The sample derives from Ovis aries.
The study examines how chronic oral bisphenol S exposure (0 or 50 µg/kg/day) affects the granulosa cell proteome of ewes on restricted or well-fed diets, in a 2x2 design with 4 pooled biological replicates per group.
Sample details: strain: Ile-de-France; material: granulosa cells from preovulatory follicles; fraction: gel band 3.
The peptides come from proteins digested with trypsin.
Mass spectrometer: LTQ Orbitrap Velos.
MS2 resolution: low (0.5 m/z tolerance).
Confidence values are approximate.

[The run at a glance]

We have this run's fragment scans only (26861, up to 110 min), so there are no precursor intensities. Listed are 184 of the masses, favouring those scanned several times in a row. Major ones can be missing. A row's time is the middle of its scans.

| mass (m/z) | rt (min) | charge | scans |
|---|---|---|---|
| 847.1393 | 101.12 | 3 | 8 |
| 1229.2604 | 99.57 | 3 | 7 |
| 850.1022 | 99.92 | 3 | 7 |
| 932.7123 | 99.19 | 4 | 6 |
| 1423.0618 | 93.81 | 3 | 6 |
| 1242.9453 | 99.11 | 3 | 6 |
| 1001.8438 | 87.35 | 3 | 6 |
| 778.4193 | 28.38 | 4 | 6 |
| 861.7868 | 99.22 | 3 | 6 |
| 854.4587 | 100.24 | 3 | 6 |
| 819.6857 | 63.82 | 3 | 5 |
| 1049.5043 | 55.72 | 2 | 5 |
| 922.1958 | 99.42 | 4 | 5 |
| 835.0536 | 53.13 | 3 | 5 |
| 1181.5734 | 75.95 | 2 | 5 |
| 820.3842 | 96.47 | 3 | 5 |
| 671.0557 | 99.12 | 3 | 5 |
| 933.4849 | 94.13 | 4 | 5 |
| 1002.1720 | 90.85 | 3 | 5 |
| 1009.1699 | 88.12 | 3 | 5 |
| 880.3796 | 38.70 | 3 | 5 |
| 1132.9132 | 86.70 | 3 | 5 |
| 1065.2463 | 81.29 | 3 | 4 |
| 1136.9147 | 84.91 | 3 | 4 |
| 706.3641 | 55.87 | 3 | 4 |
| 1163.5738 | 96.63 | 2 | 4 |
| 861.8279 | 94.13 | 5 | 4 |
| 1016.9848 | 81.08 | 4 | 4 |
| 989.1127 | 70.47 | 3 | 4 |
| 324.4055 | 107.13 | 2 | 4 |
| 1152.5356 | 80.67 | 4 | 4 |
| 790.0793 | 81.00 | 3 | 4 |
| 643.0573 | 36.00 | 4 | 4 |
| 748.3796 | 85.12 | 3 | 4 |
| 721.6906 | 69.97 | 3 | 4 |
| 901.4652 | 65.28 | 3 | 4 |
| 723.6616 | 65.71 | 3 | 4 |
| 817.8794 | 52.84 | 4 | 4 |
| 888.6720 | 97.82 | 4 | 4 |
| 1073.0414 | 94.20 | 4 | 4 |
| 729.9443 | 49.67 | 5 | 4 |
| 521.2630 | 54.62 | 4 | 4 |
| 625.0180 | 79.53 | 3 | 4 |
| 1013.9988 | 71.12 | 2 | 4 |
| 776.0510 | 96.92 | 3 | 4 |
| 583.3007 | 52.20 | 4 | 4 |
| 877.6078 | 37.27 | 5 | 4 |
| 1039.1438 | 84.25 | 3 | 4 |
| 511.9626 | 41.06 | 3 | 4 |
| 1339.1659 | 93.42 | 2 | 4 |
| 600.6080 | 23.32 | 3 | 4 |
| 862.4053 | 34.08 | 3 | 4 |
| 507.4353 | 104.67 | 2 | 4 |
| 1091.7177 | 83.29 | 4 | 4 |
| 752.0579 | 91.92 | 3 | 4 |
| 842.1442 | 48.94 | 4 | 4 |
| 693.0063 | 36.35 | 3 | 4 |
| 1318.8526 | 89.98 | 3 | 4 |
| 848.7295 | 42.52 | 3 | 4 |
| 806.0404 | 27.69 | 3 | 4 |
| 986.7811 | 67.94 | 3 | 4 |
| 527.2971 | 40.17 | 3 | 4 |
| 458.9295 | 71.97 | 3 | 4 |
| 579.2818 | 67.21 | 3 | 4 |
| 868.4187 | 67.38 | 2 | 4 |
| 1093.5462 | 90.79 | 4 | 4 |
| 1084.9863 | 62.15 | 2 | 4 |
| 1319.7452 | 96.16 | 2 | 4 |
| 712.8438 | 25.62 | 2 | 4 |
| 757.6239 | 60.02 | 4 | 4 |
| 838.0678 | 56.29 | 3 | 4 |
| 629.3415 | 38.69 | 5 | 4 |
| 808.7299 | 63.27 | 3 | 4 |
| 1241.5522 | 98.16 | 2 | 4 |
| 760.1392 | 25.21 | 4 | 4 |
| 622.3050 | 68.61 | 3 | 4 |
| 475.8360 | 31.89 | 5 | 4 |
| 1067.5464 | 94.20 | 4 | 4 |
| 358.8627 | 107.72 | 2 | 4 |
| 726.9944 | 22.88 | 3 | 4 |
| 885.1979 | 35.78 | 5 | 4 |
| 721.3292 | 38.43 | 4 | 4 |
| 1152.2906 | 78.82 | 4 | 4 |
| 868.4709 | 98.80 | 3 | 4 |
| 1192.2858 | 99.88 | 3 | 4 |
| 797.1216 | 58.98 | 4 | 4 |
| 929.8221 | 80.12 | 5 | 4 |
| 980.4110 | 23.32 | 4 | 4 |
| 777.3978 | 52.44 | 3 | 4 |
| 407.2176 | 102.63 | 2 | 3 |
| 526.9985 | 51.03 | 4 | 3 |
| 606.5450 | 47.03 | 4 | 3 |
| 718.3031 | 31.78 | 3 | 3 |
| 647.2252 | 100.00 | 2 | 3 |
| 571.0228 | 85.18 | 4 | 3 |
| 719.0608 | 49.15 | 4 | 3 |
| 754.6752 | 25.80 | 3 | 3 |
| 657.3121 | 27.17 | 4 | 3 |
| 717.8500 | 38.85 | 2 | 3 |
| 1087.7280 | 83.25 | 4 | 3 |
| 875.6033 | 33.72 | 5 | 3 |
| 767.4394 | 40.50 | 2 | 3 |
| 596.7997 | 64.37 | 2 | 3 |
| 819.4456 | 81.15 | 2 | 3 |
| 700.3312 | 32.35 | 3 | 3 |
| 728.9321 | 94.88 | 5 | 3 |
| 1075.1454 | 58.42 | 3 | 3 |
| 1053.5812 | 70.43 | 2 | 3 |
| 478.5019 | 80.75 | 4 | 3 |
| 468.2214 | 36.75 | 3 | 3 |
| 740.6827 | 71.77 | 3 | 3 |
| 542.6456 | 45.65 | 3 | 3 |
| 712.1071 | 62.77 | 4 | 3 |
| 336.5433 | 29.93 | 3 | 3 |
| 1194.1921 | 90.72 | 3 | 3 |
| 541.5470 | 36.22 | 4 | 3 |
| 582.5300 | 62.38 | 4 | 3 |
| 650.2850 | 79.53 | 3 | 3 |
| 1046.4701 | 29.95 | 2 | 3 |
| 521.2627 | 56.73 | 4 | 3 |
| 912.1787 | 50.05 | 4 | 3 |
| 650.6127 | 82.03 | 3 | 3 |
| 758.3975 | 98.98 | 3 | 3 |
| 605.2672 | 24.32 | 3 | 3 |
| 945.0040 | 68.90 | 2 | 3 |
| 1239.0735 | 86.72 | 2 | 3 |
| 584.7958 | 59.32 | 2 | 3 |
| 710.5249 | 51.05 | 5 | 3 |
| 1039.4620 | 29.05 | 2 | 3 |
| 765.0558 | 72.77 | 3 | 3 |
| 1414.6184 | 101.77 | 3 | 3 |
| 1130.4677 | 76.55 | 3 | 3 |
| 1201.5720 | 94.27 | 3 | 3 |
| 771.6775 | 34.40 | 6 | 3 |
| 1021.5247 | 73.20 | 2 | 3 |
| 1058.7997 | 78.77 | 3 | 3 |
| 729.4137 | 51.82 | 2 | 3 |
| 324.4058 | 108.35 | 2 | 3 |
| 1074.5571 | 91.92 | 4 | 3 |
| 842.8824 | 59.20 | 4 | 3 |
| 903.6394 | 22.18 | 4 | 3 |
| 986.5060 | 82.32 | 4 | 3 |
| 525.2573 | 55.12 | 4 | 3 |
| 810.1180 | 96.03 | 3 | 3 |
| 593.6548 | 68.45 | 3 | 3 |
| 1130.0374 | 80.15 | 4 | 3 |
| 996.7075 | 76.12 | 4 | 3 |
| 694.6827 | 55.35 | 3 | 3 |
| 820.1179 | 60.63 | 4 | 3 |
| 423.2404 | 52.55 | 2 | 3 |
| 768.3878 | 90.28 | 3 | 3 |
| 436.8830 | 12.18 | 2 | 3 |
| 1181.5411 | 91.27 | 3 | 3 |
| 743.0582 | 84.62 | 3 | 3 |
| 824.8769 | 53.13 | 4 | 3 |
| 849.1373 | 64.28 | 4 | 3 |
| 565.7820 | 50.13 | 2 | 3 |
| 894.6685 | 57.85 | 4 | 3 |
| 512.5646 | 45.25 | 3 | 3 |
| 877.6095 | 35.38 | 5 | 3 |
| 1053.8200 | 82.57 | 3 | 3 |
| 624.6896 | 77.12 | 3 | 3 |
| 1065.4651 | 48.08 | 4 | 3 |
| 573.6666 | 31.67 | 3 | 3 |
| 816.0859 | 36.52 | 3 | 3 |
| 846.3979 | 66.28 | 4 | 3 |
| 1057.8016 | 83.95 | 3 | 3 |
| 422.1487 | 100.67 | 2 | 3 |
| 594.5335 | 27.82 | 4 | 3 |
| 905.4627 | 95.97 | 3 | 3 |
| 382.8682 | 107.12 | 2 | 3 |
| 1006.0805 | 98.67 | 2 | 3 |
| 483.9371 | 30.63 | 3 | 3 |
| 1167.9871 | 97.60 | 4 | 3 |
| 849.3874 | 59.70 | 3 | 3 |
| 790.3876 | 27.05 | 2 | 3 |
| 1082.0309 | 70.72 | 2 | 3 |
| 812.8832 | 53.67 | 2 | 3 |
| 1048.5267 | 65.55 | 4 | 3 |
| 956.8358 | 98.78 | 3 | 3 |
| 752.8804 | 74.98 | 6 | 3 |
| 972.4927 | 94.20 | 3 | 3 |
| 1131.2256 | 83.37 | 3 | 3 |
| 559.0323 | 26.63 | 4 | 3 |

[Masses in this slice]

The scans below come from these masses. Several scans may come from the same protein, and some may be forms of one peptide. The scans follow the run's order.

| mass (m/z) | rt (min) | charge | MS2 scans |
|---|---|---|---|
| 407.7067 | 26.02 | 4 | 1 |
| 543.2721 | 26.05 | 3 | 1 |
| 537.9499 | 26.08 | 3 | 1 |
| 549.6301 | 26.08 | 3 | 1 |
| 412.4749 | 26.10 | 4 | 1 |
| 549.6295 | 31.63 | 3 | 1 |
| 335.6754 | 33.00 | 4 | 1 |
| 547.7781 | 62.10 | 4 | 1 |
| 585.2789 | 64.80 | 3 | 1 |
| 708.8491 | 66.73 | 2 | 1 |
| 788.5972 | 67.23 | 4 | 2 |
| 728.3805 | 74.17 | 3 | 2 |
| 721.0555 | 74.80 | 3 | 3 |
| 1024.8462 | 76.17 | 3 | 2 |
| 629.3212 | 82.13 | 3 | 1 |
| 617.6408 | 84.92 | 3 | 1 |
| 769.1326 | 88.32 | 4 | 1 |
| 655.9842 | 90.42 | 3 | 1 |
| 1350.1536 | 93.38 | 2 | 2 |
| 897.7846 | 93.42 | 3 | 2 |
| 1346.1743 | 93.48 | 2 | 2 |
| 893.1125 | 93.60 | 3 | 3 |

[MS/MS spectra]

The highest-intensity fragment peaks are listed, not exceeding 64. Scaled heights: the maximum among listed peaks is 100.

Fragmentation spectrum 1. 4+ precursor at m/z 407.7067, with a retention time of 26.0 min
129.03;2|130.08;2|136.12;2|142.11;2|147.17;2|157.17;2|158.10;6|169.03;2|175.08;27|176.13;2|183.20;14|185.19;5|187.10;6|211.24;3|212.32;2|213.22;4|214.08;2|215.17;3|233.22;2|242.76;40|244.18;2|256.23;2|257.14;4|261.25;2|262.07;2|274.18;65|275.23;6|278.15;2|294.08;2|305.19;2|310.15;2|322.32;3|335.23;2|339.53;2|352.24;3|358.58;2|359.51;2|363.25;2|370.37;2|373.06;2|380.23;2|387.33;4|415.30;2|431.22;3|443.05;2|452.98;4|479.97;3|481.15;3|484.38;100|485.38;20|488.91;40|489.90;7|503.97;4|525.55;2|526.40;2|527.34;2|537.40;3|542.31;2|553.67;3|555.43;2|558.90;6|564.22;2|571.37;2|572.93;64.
Candidate: C[+57.0215]KVHNEGLPAPIVR with a calcium ion in place of two protons (+37.947 Da); the site is not settled
Chance of being right: 90%
Marked peaks:
y_4: 484.38
y_2: 274.18
b_10++: 572.93
y_4++: 242.76
b_8++: 488.91
y_1: 175.08
y_4 isotope: 485.38
y_3: 387.33
y_5: 555.43

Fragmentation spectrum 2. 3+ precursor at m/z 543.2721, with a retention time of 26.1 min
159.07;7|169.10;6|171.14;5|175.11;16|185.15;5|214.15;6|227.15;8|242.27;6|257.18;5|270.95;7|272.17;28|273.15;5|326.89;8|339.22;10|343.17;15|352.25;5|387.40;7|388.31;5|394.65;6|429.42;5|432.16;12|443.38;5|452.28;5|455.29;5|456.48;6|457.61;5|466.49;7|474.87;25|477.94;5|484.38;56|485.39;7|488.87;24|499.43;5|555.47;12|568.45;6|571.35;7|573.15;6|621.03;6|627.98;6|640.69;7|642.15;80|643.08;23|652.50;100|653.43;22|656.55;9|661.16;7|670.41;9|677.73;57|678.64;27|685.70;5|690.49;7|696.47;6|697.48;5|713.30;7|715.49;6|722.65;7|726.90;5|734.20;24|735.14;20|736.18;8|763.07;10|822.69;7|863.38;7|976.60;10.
The same neutral mass as scan 1, at another charge and at about the same time. Recurring here: scan 1's b_8++, y_1, y_3, y_4 and y_5.
Candidate: C[+57.0215]KVHNEGLPAPIVR and a calcium ion in place of two protons (+37.947 Da), position not fixed by the fragments
Chance of being right: 90%
Marked peaks:
y_6: 652.50
b_12++: 677.73
y_4: 484.38
b_2-NH3: 272.17
b_8++: 488.87
y_6 isotope: 653.43
y_1: 175.11
y_5: 555.47
b_7++: 432.16
b_8: 976.60
y_12++: 670.41
y_6++: 326.89
y_4 isotope: 485.39
y_3: 387.40
y_8: 822.69
b_7: 863.38
y_11++: 621.03
y_2-NH3: 257.18

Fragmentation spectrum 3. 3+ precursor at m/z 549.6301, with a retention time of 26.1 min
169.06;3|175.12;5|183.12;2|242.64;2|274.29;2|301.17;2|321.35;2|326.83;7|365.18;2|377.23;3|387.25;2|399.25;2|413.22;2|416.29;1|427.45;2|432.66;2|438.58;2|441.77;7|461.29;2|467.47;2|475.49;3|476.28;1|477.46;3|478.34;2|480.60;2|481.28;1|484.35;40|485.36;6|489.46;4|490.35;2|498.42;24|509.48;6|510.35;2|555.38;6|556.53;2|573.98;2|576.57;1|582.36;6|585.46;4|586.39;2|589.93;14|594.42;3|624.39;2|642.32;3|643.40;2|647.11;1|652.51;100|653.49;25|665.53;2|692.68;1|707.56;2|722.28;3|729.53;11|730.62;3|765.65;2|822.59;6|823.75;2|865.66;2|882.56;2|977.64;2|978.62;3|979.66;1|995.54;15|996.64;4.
Candidate: [+57.0215]-C[+57.0215]KVHNEGLPAPIVR
Chance of being right: 40%
Also possible: C[+57.0215]K[+57.0215]VHNEGLPAPIVR 25%; C[+57.0215]KVH[+57.0215]NEGLPAPIVR 10%; something else 25%
Too few site-determining ions to place the modification firmly.
Marked peaks for the first candidate:
y_6: 652.51
y_4: 484.35
y_6 isotope: 653.49
b_8++: 498.42
b_8: 995.54
b_7++: 441.77
y_8: 822.59
y_4 isotope: 485.36
y_5: 555.38
y_1: 175.12
b_8 isotope: 996.64
b_8-H2O++: 489.46
b_6++: 413.22
y_5 isotope: 556.53
y_8 isotope: 823.75

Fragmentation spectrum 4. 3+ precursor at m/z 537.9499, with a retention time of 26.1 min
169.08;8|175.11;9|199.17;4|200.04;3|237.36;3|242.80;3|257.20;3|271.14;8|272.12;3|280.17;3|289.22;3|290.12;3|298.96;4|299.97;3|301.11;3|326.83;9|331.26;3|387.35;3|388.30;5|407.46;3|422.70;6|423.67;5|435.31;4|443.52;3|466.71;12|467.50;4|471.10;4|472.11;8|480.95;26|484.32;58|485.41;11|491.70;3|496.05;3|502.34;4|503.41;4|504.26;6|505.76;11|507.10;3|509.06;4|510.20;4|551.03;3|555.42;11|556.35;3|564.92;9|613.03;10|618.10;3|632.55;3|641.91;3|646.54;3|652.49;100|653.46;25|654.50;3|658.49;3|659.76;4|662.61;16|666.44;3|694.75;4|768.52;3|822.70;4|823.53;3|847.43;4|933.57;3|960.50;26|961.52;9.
Against scan 2, this peptide measures about 15.97 Da lighter. The peaks in common include that scan's y_1, y_3, y_4, y_5, y_6, y_6++ and y_8. Shifted by that mass, divided by the ion's charge: scan 2's b_7 to 847.43, b_8 to 960.50, b_8++ to 480.95, y_11++ to 613.03, y_12++ to 662.61.
Candidate: C[+57.0215]KVHNEGLPAPIVR plus a sodium ion in place of a proton (+21.982 Da), site not determined
Chance of being right: 90%
Marked peaks:
y_6: 652.49
y_4: 484.32
b_8: 960.50
b_8++: 480.95
y_6 isotope: 653.46
y_12++: 662.61
y_5: 555.42
y_4 isotope: 485.41
y_11++: 613.03
y_1: 175.11
y_6++: 326.83
b_8 isotope: 961.52
b_10++: 564.92
b_2-H2O: 271.14
b_8-H2O++ or b_8-NH3++: 472.11
b_3: 388.30
y_8: 822.70
b_7: 847.43
y_3: 387.35
y_5 isotope: 556.35
b_2: 289.22
y_8 isotope: 823.53
y_2-NH3: 257.20

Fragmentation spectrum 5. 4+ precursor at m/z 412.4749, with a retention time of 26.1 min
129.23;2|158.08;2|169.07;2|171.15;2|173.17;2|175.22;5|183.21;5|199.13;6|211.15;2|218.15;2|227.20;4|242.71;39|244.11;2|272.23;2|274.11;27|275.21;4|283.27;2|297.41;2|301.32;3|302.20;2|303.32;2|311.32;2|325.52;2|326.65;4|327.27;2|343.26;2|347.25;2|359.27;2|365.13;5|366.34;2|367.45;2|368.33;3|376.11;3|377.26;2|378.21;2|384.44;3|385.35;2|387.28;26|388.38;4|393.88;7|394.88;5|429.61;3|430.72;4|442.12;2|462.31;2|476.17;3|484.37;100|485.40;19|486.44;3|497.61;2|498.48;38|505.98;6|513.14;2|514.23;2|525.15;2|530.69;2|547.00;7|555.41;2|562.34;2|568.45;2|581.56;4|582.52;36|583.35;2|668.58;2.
Candidate: [+57.0215]-C[+57.0215]KVHNEGLPAPIVR
Chance of being right: 25%
Also possible: C[+57.0215]KVHNE[+57.0215]GLPAPIVR 25%; C[+57.0215]KVH[+57.0215]NEGLPAPIVR 10%; something else 40%
Too few site-determining ions to place the modification firmly.
Marked peaks for the first candidate:
y_4: 484.37
y_4++: 242.71
b_8++: 498.48
b_10++ or b_4: 582.52
y_2: 274.11
y_3: 387.28
y_4 isotope: 485.40
y_1: 175.22
y_3 isotope: 388.38
b_1: 218.15
y_5: 555.41

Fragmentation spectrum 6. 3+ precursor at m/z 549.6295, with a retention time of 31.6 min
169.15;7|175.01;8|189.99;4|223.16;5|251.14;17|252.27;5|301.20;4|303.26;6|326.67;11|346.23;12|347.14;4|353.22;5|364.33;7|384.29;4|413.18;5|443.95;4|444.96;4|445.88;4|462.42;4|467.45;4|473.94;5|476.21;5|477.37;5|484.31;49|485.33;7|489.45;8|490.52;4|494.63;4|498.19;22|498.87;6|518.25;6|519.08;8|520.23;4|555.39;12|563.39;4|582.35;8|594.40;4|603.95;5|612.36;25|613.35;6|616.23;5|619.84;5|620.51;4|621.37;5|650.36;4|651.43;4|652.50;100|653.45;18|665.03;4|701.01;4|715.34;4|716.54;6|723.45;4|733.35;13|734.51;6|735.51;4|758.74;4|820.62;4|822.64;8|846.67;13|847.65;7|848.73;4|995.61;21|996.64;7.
Relative to scan 1, the neutral mass is about 19.07 Da heavier. Recurring here: scan 1's y_1, y_4 and y_5. Shifted by that mass, divided by the ion's charge: scan 1's b_8++ to 498.19.
Candidate: [+57.0215]-C[+57.0215]KVHNEGLPAPIVR
Chance of being right: 75%
Also possible: C[+57.0215]K[+57.0215]VHNEGLPAPIVR 10%
Too few site-determining ions to place the modification firmly.
Marked peaks for the first candidate:
y_6: 652.50
y_4: 484.31
b_8++: 498.19
b_8: 995.61
y_6 isotope: 653.45
b_2: 346.23
y_5: 555.39
y_6++ or b_8-H2O+++: 326.67
y_1: 175.01
y_8: 822.64
y_4 isotope: 485.33
b_8 isotope: 996.64
y_12++: 651.43

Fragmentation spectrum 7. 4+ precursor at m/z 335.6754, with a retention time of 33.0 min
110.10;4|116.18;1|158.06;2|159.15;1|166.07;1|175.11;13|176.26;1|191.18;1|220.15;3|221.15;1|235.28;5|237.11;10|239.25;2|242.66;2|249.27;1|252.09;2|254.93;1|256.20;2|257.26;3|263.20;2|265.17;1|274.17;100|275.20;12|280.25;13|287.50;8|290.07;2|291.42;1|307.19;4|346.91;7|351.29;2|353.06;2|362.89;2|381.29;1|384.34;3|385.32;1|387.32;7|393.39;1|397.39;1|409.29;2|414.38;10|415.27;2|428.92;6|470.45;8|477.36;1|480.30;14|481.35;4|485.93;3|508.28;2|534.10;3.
Relative to scan 1, the neutral mass is about 288.13 Da lighter. Recurring here: that scan's y_1, y_2, y_3 and y_4++. Shifted by that mass, divided by the ion's charge: that scan's b_10++ to 428.92 (b_8++ here).
Candidate: VHNEGLPAPIVR with a calcium ion in place of two protons (+37.947 Da); the site is not settled
Chance of being right: 90%
Marked peaks:
y_2: 274.17
y_1: 175.11
y_11+++: 414.38
b_2: 237.11
y_3: 387.32
b_8++: 428.92
imm(H): 110.10
y_4++: 242.66
y_1-NH3: 158.06
b_3: 351.29

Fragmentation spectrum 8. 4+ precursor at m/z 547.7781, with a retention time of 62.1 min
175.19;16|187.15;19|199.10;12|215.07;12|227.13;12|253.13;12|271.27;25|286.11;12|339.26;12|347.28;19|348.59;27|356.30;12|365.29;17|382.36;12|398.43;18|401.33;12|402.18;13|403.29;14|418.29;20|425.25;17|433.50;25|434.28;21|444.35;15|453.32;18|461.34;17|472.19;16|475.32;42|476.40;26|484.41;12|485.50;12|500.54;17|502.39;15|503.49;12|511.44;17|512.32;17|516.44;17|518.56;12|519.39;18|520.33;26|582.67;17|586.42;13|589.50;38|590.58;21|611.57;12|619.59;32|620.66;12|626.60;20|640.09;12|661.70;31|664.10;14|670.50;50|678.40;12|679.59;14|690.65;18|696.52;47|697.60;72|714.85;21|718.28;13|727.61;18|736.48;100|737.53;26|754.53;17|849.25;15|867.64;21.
Candidate: TWRDHVAAWDTIFNKAEK
Chance of being right: 99%
Marked peaks:
y_6: 736.48
y_12++: 697.60
b_11++: 670.50
b_5 or y_17+++: 696.52
y_4: 475.32
y_5: 589.50
b_10++: 619.59
y_11++ or b_11-H2O++: 661.70
y_6 isotope: 737.53
y_10++: 626.60
y_3: 347.28
b_6++: 398.43
b_3: 444.35
b_5-H2O: 678.40

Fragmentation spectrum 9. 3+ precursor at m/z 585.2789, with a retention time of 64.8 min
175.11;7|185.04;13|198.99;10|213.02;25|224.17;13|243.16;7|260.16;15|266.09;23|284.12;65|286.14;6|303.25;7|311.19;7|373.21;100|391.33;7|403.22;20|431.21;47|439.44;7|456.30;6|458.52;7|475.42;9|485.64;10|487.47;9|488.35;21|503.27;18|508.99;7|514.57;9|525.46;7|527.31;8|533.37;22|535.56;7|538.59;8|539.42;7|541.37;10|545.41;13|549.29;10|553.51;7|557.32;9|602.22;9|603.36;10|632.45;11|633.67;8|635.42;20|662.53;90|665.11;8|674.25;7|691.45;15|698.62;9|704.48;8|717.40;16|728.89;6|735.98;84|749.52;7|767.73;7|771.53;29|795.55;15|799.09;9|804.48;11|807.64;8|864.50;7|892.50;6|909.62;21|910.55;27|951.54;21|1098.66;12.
Candidate: DPAFFSNPDKFDPTR
Chance of being right: 99%
Marked peaks:
y_3: 373.21
y_11++: 662.53
y_12++: 735.98
b_3: 284.12
b_4: 431.21
y_13++: 771.53
b_2: 213.02
b_3-H2O: 266.09
y_4 or y_8++: 488.35
y_5: 635.42
a_4: 403.22
b_12++: 691.45
a_2: 185.04
y_9++: 545.41
y_1: 175.11

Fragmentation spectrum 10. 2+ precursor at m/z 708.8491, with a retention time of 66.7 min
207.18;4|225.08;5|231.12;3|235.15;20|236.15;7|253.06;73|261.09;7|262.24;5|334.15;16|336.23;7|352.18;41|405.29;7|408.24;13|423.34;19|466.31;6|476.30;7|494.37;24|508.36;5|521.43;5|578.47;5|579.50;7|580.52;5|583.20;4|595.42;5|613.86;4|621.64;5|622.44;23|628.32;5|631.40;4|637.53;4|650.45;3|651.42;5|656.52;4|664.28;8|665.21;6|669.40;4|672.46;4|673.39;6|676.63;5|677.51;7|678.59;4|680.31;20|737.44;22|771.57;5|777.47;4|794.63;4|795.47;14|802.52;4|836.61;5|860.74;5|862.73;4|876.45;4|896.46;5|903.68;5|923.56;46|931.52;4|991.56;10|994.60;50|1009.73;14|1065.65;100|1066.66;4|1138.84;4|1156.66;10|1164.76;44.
Candidate: DHVAAWDTIFNK
Chance of being right: 99%
Marked peaks:
y_9: 1065.65
b_2: 253.06
y_8: 994.60
y_7: 923.56
y_10: 1164.76
b_3: 352.18
b_5: 494.37
y_5: 622.44
y_6: 737.44
b_6: 680.31
b_2-H2O: 235.15
b_4: 423.34
b_3-H2O: 334.15
b_9: 1009.73
b_7: 795.47
y_3: 408.24
b_9-H2O: 991.56
b_10: 1156.66
b_4-H2O: 405.29
b_5-H2O: 476.30
a_5: 466.31
y_4: 521.43
b_8: 896.46
y_11++: 651.42
y_9 isotope: 1066.66
b_7-H2O: 777.47

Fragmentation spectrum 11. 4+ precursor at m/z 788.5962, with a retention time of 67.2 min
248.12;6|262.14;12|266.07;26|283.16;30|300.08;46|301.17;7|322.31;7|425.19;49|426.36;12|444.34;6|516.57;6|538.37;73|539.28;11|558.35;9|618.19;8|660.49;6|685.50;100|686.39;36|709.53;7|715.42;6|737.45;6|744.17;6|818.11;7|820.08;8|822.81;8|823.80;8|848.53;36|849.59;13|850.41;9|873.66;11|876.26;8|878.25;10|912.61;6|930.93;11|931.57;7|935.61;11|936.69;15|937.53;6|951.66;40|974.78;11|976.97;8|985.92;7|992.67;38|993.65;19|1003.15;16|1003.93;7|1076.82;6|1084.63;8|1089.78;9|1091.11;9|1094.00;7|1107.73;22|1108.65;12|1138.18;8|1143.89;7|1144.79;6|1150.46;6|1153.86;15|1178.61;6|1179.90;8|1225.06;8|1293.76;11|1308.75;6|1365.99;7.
Candidate: none found

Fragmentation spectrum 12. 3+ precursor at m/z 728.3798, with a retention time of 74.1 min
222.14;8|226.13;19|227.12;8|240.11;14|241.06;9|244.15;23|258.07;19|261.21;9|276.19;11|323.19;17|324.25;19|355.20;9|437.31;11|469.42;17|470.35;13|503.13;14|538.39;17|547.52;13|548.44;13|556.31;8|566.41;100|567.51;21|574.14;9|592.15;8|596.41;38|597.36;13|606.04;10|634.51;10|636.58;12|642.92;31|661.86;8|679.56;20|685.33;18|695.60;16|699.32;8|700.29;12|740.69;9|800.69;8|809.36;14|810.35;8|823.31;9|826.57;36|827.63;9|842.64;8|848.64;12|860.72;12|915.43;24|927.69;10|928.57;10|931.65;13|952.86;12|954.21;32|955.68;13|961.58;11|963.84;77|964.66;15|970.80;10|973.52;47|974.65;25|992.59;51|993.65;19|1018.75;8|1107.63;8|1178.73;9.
Candidate: C[+57.0215]PPPELPGGPSVFIFPPKPK, carrying a sodium ion in place of a proton (+21.982 Da) at an undetermined site
Chance of being right: 40%
Also possible: something else 60%
Marked peaks:
y_5: 566.41
y_18++: 963.84
y_8: 973.52
y_7: 826.57
y_18+++: 642.92
y_8 isotope: 974.65
y_2: 244.15
y_5 isotope: 567.51
b_13++: 679.56
b_2: 258.07
y_2-H2O: 226.13
y_4: 469.42
b_2-H2O: 240.11
b_15++: 809.36
b_18-H2O++: 961.58
b_18++: 970.80
b_12++: 606.04
y_7 isotope: 827.63
b_3: 355.20
b_11++: 556.31
b_19++: 1018.75

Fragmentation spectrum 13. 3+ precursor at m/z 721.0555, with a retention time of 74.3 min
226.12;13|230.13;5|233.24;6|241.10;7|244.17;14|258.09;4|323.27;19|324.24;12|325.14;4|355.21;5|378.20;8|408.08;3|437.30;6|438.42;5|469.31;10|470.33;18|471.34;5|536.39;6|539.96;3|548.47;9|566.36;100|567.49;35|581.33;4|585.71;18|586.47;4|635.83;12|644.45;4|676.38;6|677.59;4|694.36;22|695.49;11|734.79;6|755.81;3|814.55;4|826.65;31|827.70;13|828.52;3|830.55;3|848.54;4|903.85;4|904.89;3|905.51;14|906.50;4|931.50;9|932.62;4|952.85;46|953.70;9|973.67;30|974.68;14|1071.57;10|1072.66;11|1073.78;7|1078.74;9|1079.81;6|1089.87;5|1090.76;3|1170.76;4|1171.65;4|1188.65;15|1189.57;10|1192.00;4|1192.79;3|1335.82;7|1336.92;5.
Candidate: C[+57.0215]PPPELPGGPSVFIFPPKPK
Chance of being right: 99%
Marked peaks:
y_5: 566.36
y_18++: 952.85
y_5 isotope: 567.49
y_7: 826.65
y_8: 973.67
b_6: 694.36
b_12: 1188.65
y_8 isotope: 974.68
b_9: 905.51
y_2: 244.17
y_7 isotope: 827.70
y_18+++: 635.83
y_9: 1072.66
y_4: 469.31
b_12 isotope: 1189.57
b_11-H2O: 1071.57
y_5-H2O: 548.47
b_13: 1335.82
y_9 isotope: 1073.78
b_6-H2O: 676.38
b_3: 355.21
b_13 isotope: 1336.92
a_2: 230.13
b_5: 581.33
b_8: 848.54
b_9 isotope: 906.50
b_2: 258.09

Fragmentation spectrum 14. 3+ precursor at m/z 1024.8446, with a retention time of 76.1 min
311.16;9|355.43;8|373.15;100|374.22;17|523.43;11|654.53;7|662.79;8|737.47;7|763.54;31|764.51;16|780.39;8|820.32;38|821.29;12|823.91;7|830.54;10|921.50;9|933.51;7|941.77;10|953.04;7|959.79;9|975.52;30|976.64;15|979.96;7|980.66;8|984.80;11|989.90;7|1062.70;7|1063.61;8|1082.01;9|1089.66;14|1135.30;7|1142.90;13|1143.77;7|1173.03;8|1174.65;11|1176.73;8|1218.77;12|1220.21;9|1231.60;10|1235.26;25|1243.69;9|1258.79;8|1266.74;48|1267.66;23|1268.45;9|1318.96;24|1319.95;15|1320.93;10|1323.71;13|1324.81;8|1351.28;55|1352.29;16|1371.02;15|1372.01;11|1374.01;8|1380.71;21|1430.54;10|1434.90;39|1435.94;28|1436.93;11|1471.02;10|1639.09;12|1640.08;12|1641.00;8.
Candidate: TLVQVAIYAM[+15.9949]GRDPAFFSNPDKFDPTR
Chance of being right: 90%
Marked peaks:
y_3: 373.15
y_22++: 1266.74
b_13: 1434.90
y_14++: 820.32
y_6: 763.54
y_8: 975.52
b_13 isotope: 1435.94
y_3 isotope: 374.22
y_6 isotope: 764.51
y_8 isotope: 976.64
y_9: 1089.66
y_11: 1323.71
y_14: 1639.09
y_14 isotope: 1640.08
y_20++: 1174.65
b_5-H2O: 523.43
b_9-H2O: 941.77
y_12: 1471.02
b_9: 959.79
y_10: 1176.73
y_11 isotope: 1324.81
y_11++: 662.79
b_25+++: 933.51

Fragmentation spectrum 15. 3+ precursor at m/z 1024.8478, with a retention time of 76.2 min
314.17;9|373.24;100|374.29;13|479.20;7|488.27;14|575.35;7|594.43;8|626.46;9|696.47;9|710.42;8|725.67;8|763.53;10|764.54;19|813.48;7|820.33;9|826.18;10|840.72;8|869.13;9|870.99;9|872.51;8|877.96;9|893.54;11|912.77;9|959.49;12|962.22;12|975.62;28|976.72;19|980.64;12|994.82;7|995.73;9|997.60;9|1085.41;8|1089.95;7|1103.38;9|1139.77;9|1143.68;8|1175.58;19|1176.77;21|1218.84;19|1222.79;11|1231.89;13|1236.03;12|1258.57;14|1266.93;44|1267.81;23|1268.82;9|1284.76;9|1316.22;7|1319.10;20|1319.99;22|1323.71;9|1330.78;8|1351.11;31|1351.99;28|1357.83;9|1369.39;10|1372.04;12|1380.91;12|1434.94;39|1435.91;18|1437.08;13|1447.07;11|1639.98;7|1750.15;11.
Same precursor as scan 14 and at about the same time. The peaks in common include that scan's b_13, y_3, y_6, y_8, y_10, y_11, y_14++ and y_22++.
Candidate: TLVQVAIYAM[+15.9949]GRDPAFFSNPDKFDPTR
Chance of being right: 99%
Marked peaks:
y_3: 373.24
y_22++: 1266.93
b_13: 1434.94
b_24++: 1351.11
y_8: 975.62
b_12: 1319.99
y_10: 1176.77
y_8 isotope: 976.72
b_13 isotope: 1435.91
y_4: 488.27
y_3 isotope: 374.29
b_9: 959.49
b_16: 1750.15
y_6: 763.53
y_11: 1323.71
y_14++: 820.33
b_3: 314.17
b_6-H2O: 594.43
b_7: 725.67
y_23++: 1316.22
b_22+++: 813.48

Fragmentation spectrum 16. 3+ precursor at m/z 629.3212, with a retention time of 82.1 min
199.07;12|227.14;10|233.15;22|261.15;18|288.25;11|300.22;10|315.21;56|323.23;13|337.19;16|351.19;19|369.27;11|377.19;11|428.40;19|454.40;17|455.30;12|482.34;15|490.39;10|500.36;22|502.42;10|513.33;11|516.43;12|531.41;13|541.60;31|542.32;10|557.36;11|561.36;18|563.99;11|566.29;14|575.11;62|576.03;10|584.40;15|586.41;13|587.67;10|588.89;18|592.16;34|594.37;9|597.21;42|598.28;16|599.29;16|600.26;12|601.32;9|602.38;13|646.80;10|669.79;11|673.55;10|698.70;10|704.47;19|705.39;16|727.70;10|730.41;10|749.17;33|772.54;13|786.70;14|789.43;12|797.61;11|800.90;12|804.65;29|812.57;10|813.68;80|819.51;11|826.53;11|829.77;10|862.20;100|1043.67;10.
Candidate: no reliable match

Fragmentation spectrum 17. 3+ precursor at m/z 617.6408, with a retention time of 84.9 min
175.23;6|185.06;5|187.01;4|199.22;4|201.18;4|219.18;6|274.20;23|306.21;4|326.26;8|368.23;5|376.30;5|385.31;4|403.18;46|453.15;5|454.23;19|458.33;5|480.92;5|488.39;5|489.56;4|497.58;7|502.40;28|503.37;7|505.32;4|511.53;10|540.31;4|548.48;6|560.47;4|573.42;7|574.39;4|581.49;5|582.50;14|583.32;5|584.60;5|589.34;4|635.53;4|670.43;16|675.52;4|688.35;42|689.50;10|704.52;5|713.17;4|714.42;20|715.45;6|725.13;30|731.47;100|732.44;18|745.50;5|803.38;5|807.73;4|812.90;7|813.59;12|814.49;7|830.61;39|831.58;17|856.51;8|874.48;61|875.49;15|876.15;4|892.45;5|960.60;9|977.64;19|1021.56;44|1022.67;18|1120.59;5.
Candidate: PEVQFSWFVDNVEVR
Chance of being right: 99%
Marked peaks:
y_6: 731.47
b_7: 874.48
y_3: 403.18
b_8: 1021.56
b_6: 688.35
y_7: 830.61
b_12++: 725.13
y_4: 502.40
y_2: 274.20
y_6-NH3: 714.42
y_8: 977.64
b_4: 454.23
b_8 isotope: 1022.67
y_6 isotope: 732.44
y_7 isotope: 831.58
b_6-H2O: 670.43
b_7 isotope: 875.49
y_9++: 582.50
b_6 isotope: 689.50
b_8++: 511.53
y_8-NH3: 960.60
b_3: 326.26
b_7-H2O: 856.51
y_13++: 812.90
y_4 isotope: 503.37
y_1: 175.23
y_6-NH3 isotope: 715.45
b_9: 1120.59
a_2: 199.22
y_3-H2O: 385.31
b_11++: 675.52

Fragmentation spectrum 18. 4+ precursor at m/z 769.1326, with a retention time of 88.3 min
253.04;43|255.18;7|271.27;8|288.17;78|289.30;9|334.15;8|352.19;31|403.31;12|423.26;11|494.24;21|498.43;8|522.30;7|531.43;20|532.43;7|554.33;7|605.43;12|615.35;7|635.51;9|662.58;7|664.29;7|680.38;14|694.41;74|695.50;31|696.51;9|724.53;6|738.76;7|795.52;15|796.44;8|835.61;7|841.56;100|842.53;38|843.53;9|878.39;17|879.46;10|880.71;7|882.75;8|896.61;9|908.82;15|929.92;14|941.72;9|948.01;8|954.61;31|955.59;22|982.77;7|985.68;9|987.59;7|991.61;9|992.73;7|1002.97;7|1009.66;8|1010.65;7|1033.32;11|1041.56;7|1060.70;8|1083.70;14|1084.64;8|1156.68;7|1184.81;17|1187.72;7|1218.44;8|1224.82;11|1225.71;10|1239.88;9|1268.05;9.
Compared with scan 10, the neutral mass is about 1656.82 Da heavier. The peaks in common include that scan's b_3, b_4, b_5, b_6, b_7, b_8, b_9 and b_10.
Candidate: DHVAAWDTIFNKAEKYTEIFYQDLR
Chance of being right: 99%
Marked peaks:
y_6: 841.56
y_2: 288.17
y_5: 694.41
b_2: 253.04
y_6 isotope: 842.53
b_3: 352.19
y_5 isotope: 695.50
y_7: 954.61
y_7 isotope: 955.59
b_5: 494.24
y_4: 531.43
b_8-H2O: 878.39
y_9: 1184.81
b_7: 795.52
y_8: 1083.70
b_6: 680.38
y_3: 403.31
y_16++: 1033.32
b_4: 423.26
b_8-H2O isotope: 879.46
b_8: 896.61
b_9-H2O: 991.61
y_8 isotope: 1084.64
b_18++: 1060.70
b_9: 1009.66
b_7 isotope: 796.44
b_3-H2O: 334.15
y_2-NH3: 271.27
y_4 isotope: 532.43
b_10: 1156.68
b_9-H2O isotope: 992.73

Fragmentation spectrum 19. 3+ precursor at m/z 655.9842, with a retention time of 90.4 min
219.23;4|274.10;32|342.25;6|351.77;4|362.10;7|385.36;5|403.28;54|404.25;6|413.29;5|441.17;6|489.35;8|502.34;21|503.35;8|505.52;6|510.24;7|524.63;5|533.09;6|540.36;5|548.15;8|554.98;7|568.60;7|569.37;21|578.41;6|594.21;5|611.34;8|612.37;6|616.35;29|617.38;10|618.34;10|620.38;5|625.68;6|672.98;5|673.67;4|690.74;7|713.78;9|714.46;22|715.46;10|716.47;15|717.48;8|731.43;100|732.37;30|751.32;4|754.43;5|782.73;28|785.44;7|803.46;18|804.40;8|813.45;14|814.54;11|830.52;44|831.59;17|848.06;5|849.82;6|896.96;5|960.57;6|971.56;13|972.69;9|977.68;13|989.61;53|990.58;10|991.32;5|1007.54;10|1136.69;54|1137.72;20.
Compared with scan 17, this peptide measures about 115.03 Da heavier. Recurring here: that scan's y_2, y_3, y_4, y_6, y_7 and y_8. Moved by the same mass: that scan's b_3 to 441.17 (b_4 here), b_4 to 569.37 (b_5 here), b_6 to 803.46 (b_7 here), b_7 to 989.61 (b_8 here), b_8 to 1136.69 (b_9 here).
Candidate: DPEVQFSWFVDNVEVR
Chance of being right: 99%
Marked peaks:
y_6: 731.43
b_9: 1136.69
y_3: 403.28
b_8: 989.61
y_7: 830.52
y_2: 274.10
y_6 isotope: 732.37
y_5: 616.35
b_13++: 782.73
y_6-NH3: 714.46
b_5: 569.37
y_4: 502.34
b_9 isotope: 1137.72
b_7: 803.46
y_7 isotope: 831.59
b_6: 716.47
y_8: 977.68
b_8-H2O: 971.56
b_8 isotope: 990.58
b_10++: 618.34
y_5 isotope: 617.38
y_6-NH3 isotope: 715.46
b_8-H2O isotope: 972.69
b_7 isotope: 804.40
y_8++: 489.35
b_6 isotope: 717.48
y_4 isotope: 503.35
b_7-H2O: 785.44
y_3 isotope: 404.25
b_3: 342.25
y_8-NH3: 960.57
b_4: 441.17
y_3-H2O: 385.36

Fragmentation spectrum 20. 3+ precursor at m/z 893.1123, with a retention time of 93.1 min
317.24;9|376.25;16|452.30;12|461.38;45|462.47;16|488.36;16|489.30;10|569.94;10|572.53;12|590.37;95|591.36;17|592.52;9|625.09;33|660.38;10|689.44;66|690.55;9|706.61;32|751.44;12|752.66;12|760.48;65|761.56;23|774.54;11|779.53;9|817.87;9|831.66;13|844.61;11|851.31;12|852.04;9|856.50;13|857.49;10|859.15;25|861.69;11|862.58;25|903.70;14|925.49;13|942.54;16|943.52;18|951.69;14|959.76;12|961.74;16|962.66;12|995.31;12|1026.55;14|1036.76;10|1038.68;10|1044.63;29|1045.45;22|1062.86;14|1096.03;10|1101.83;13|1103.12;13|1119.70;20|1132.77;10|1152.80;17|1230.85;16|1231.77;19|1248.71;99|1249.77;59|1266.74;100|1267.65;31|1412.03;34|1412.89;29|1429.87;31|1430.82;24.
Candidate: STLSVTC[+57.0215]LVTGFYPDYIAVEWQK
Chance of being right: 99%
Marked peaks:
b_12: 1266.74
y_10: 1248.71
y_4: 590.37
y_5: 689.44
y_6: 760.48
y_10 isotope: 1249.77
y_3: 461.38
b_12-H2O++ or y_10++: 625.09
y_11++: 706.61
b_13: 1429.87
b_12 isotope: 1267.65
b_19++ or b_10-H2O: 1044.63
y_14++: 859.15
b_8: 862.58
b_13 isotope: 1430.82
y_6 isotope: 761.56
b_11: 1119.70
b_9-H2O: 943.52
y_4 isotope: 591.36
b_5: 488.36
b_9: 961.74
y_3 isotope: 462.47
y_7-NH3: 856.50
b_17++: 959.76
b_9 isotope: 962.66
b_18++: 995.31
y_8 or y_17-NH3++: 1036.76
y_5 isotope: 690.55

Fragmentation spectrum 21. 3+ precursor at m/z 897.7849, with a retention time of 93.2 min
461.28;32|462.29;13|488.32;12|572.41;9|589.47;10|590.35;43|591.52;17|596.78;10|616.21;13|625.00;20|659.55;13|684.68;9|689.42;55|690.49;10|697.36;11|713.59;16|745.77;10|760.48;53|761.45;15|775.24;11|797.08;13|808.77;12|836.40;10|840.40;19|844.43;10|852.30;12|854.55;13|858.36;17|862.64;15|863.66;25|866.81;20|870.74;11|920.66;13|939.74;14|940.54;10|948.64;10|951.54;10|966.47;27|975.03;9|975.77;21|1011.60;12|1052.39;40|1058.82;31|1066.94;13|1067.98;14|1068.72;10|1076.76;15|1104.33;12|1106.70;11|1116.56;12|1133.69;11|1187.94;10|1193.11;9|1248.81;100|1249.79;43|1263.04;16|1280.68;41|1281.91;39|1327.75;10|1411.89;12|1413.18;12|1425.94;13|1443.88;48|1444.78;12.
Against scan 20, this peptide measures about 14.02 Da heavier. The peaks in common include that scan's b_5, y_3, y_4, y_5, y_6 and y_10. Moved by the same mass, divided by the ion's charge: scan 20's b_11 to 1133.69, b_12 to 1280.68, b_13 to 1443.88, b_17++ to 966.47.
Candidate: STLSVTC[+71.0371]LVTGFYPDYIAVEWQK
Chance of being right: 65%
Also possible: something else 35%
Marked peaks:
y_10: 1248.81
y_5: 689.42
y_6: 760.48
b_13: 1443.88
y_10 isotope: 1249.79
y_4: 590.35
b_12: 1280.68
y_17++: 1052.39
y_3: 461.28
b_17++: 966.47
y_10++: 625.00
y_4 isotope: 591.52
b_13-H2O++: 713.59
y_6 isotope: 761.45
b_10: 1076.76
y_3 isotope: 462.29
y_13++: 808.77
y_11: 1411.89
b_13 isotope: 1444.78
b_5: 488.32
b_11: 1133.69
b_6: 589.47
y_5 isotope: 690.49

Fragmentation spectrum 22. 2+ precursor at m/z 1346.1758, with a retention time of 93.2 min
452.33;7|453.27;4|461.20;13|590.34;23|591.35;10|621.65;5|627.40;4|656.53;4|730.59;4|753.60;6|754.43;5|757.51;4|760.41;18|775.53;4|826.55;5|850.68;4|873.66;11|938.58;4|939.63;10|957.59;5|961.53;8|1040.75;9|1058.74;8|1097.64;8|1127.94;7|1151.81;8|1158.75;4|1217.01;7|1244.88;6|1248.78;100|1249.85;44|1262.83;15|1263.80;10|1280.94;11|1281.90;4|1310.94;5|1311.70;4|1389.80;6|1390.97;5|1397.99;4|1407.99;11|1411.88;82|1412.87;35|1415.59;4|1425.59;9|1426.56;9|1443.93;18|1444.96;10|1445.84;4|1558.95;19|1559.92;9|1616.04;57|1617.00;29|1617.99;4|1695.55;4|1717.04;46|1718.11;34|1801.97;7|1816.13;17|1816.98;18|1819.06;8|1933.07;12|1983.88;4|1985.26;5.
Relative to scan 20, this peptide measures about 14.02 Da heavier. Shared peaks include scan 20's y_4, y_6 and y_10. Moved by the same mass: scan 20's b_12 to 1280.94, b_13 to 1443.93.
Candidate: STLSVTC[+71.0371]LVTGFYPDYIAVEWQK
Chance of being right: 60%
Also possible: something else 40%
Marked peaks:
y_10: 1248.78
y_11: 1411.88
y_13: 1616.04
y_14: 1717.04
y_10 isotope: 1249.85
y_11 isotope: 1412.87
y_14 isotope: 1718.11
y_13 isotope: 1617.00
y_4: 590.34
y_12: 1558.95
b_13: 1443.93
y_6: 760.41
y_15 isotope: 1816.98
y_15: 1816.13
b_12-H2O: 1262.83
b_12: 1280.94
y_7: 873.66
b_13 isotope: 1444.96
y_4 isotope: 591.35
b_12-H2O isotope: 1263.80
y_12 isotope: 1559.92
y_9: 1151.81
b_10-H2O: 1058.74
b_16: 1819.06
b_16-NH3: 1801.97
b_9-H2O: 957.59
b_18-H2O: 1985.26
b_12 isotope: 1281.90

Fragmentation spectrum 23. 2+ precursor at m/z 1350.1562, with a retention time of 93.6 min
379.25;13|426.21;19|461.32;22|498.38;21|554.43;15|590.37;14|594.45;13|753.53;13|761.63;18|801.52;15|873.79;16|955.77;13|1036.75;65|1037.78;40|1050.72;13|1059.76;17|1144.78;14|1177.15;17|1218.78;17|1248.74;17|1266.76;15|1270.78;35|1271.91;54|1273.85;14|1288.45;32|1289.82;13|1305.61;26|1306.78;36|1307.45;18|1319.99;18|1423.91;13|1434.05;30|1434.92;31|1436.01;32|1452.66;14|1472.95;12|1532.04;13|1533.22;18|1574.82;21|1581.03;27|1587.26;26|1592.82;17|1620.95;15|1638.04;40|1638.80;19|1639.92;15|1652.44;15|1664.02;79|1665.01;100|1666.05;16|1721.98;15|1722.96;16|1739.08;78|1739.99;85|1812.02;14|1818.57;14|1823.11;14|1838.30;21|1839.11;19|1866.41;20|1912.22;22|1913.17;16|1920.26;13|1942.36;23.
Candidate: STLSVTC[+57.0215]LVTGFYPDYIAVEWQK, carrying a sodium ion in place of a proton (+21.982 Da) at an undetermined site
Chance of being right: 90%
Marked peaks:
b_15 isotope: 1665.01
y_14 isotope: 1739.99
b_15: 1664.02
y_14: 1739.08
y_8: 1036.75
y_13: 1638.04
y_8 isotope: 1037.78
y_22++: 1306.78
y_10: 1270.78
y_11 isotope: 1434.92
y_11: 1434.05
y_12: 1581.03
y_14-NH3 isotope: 1722.96
y_7: 873.79
b_12: 1266.76
y_13-NH3: 1620.95
y_14-NH3: 1721.98

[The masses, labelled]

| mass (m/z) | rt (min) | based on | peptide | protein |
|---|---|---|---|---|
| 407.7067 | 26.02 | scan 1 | C[+57.0215]KVHNEGLPAPIVR with a calcium ion in place of two protons (+37.947 Da); the site is not settled | Uncharacterized protein (A0AC11DIZ4) |
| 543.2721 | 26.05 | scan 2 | C[+57.0215]KVHNEGLPAPIVR with a calcium ion in place of two protons (+37.947 Da) (unlocalised) | Uncharacterized protein (A0AC11DIZ4) |
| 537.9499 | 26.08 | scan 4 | C[+57.0215]KVHNEGLPAPIVR with a sodium ion in place of a proton (+21.982 Da) (unlocalised) | Uncharacterized protein (A0AC11DIZ4) |
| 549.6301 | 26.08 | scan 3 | [+57.0215]-C[+57.0215]KVHNEGLPAPIVR (only a guess) | Uncharacterized protein (A0AC11DIZ4), if the peptide is right |
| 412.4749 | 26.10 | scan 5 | [+57.0215]-C[+57.0215]KVHNEGLPAPIVR (only a guess) | Uncharacterized protein (A0AC11DIZ4), if the peptide is right |
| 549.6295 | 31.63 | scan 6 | [+57.0215]-C[+57.0215]KVHNEGLPAPIVR (site uncertain) | Uncharacterized protein (A0AC11DIZ4) |
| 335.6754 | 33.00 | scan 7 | VHNEGLPAPIVR with a calcium ion in place of two protons (+37.947 Da) (unlocalised) | Uncharacterized protein (A0AC11DIZ4) |
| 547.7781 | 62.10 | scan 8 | TWRDHVAAWDTIFNKAEK | CYP11A1 |
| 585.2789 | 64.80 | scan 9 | DPAFFSNPDKFDPTR | CYP11A1 |
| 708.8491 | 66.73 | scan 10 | DHVAAWDTIFNK | CYP11A1 |
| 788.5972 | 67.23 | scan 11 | unlabelled | - |
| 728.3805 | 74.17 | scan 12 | C[+57.0215]PPPELPGGPSVFIFPPKPK plus a sodium ion in place of a proton (+21.982 Da), site not determined (only a guess) | Uncharacterized protein (A0AC11DIZ4), if the peptide is right |
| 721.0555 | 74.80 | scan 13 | C[+57.0215]PPPELPGGPSVFIFPPKPK | Uncharacterized protein (A0AC11DIZ4) |
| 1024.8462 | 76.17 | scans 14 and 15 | TLVQVAIYAM[+15.9949]GRDPAFFSNPDKFDPTR | CYP11A1 |
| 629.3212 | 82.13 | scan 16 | unlabelled | - |
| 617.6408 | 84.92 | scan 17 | PEVQFSWFVDNVEVR | Uncharacterized protein (A0AC11DIZ4) |
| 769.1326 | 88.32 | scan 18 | DHVAAWDTIFNKAEKYTEIFYQDLR | CYP11A1 |
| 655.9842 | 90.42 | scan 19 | DPEVQFSWFVDNVEVR | Uncharacterized protein (A0AC11DIZ4) |
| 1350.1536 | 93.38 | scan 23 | STLSVTC[+57.0215]LVTGFYPDYIAVEWQK, carrying a sodium ion in place of a proton (+21.982 Da) at an undetermined site | Uncharacterized protein (A0AC11DIZ4) |
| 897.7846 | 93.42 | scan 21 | STLSVTC[+71.0371]LVTGFYPDYIAVEWQK (uncertain) | Uncharacterized protein (A0AC11DIZ4), if the peptide is right |
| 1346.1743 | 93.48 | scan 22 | STLSVTC[+71.0371]LVTGFYPDYIAVEWQK (uncertain) | Uncharacterized protein (A0AC11DIZ4), if the peptide is right |
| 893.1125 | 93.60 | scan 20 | STLSVTC[+57.0215]LVTGFYPDYIAVEWQK | Uncharacterized protein (A0AC11DIZ4) |

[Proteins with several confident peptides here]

- Scans 1, 2, 4, 6, 7, 13, 17, 19, 20 and 23: 6 peptides of Uncharacterized protein (A0AC11DIZ4). These scans cover residues 79-98, 120-135, 171-184 and 211-233 of its 624 residues. Scans 3, 5, 12, 21 and 22 may belong here too.
- Scans 8, 9, 10, 14, 15 and 18: 5 peptides of Cholesterol side-chain cleavage enzyme, mitochondrial (CYP11A1, P79202). These scans cover residues 262-289 and 412-438 of its 520 residues.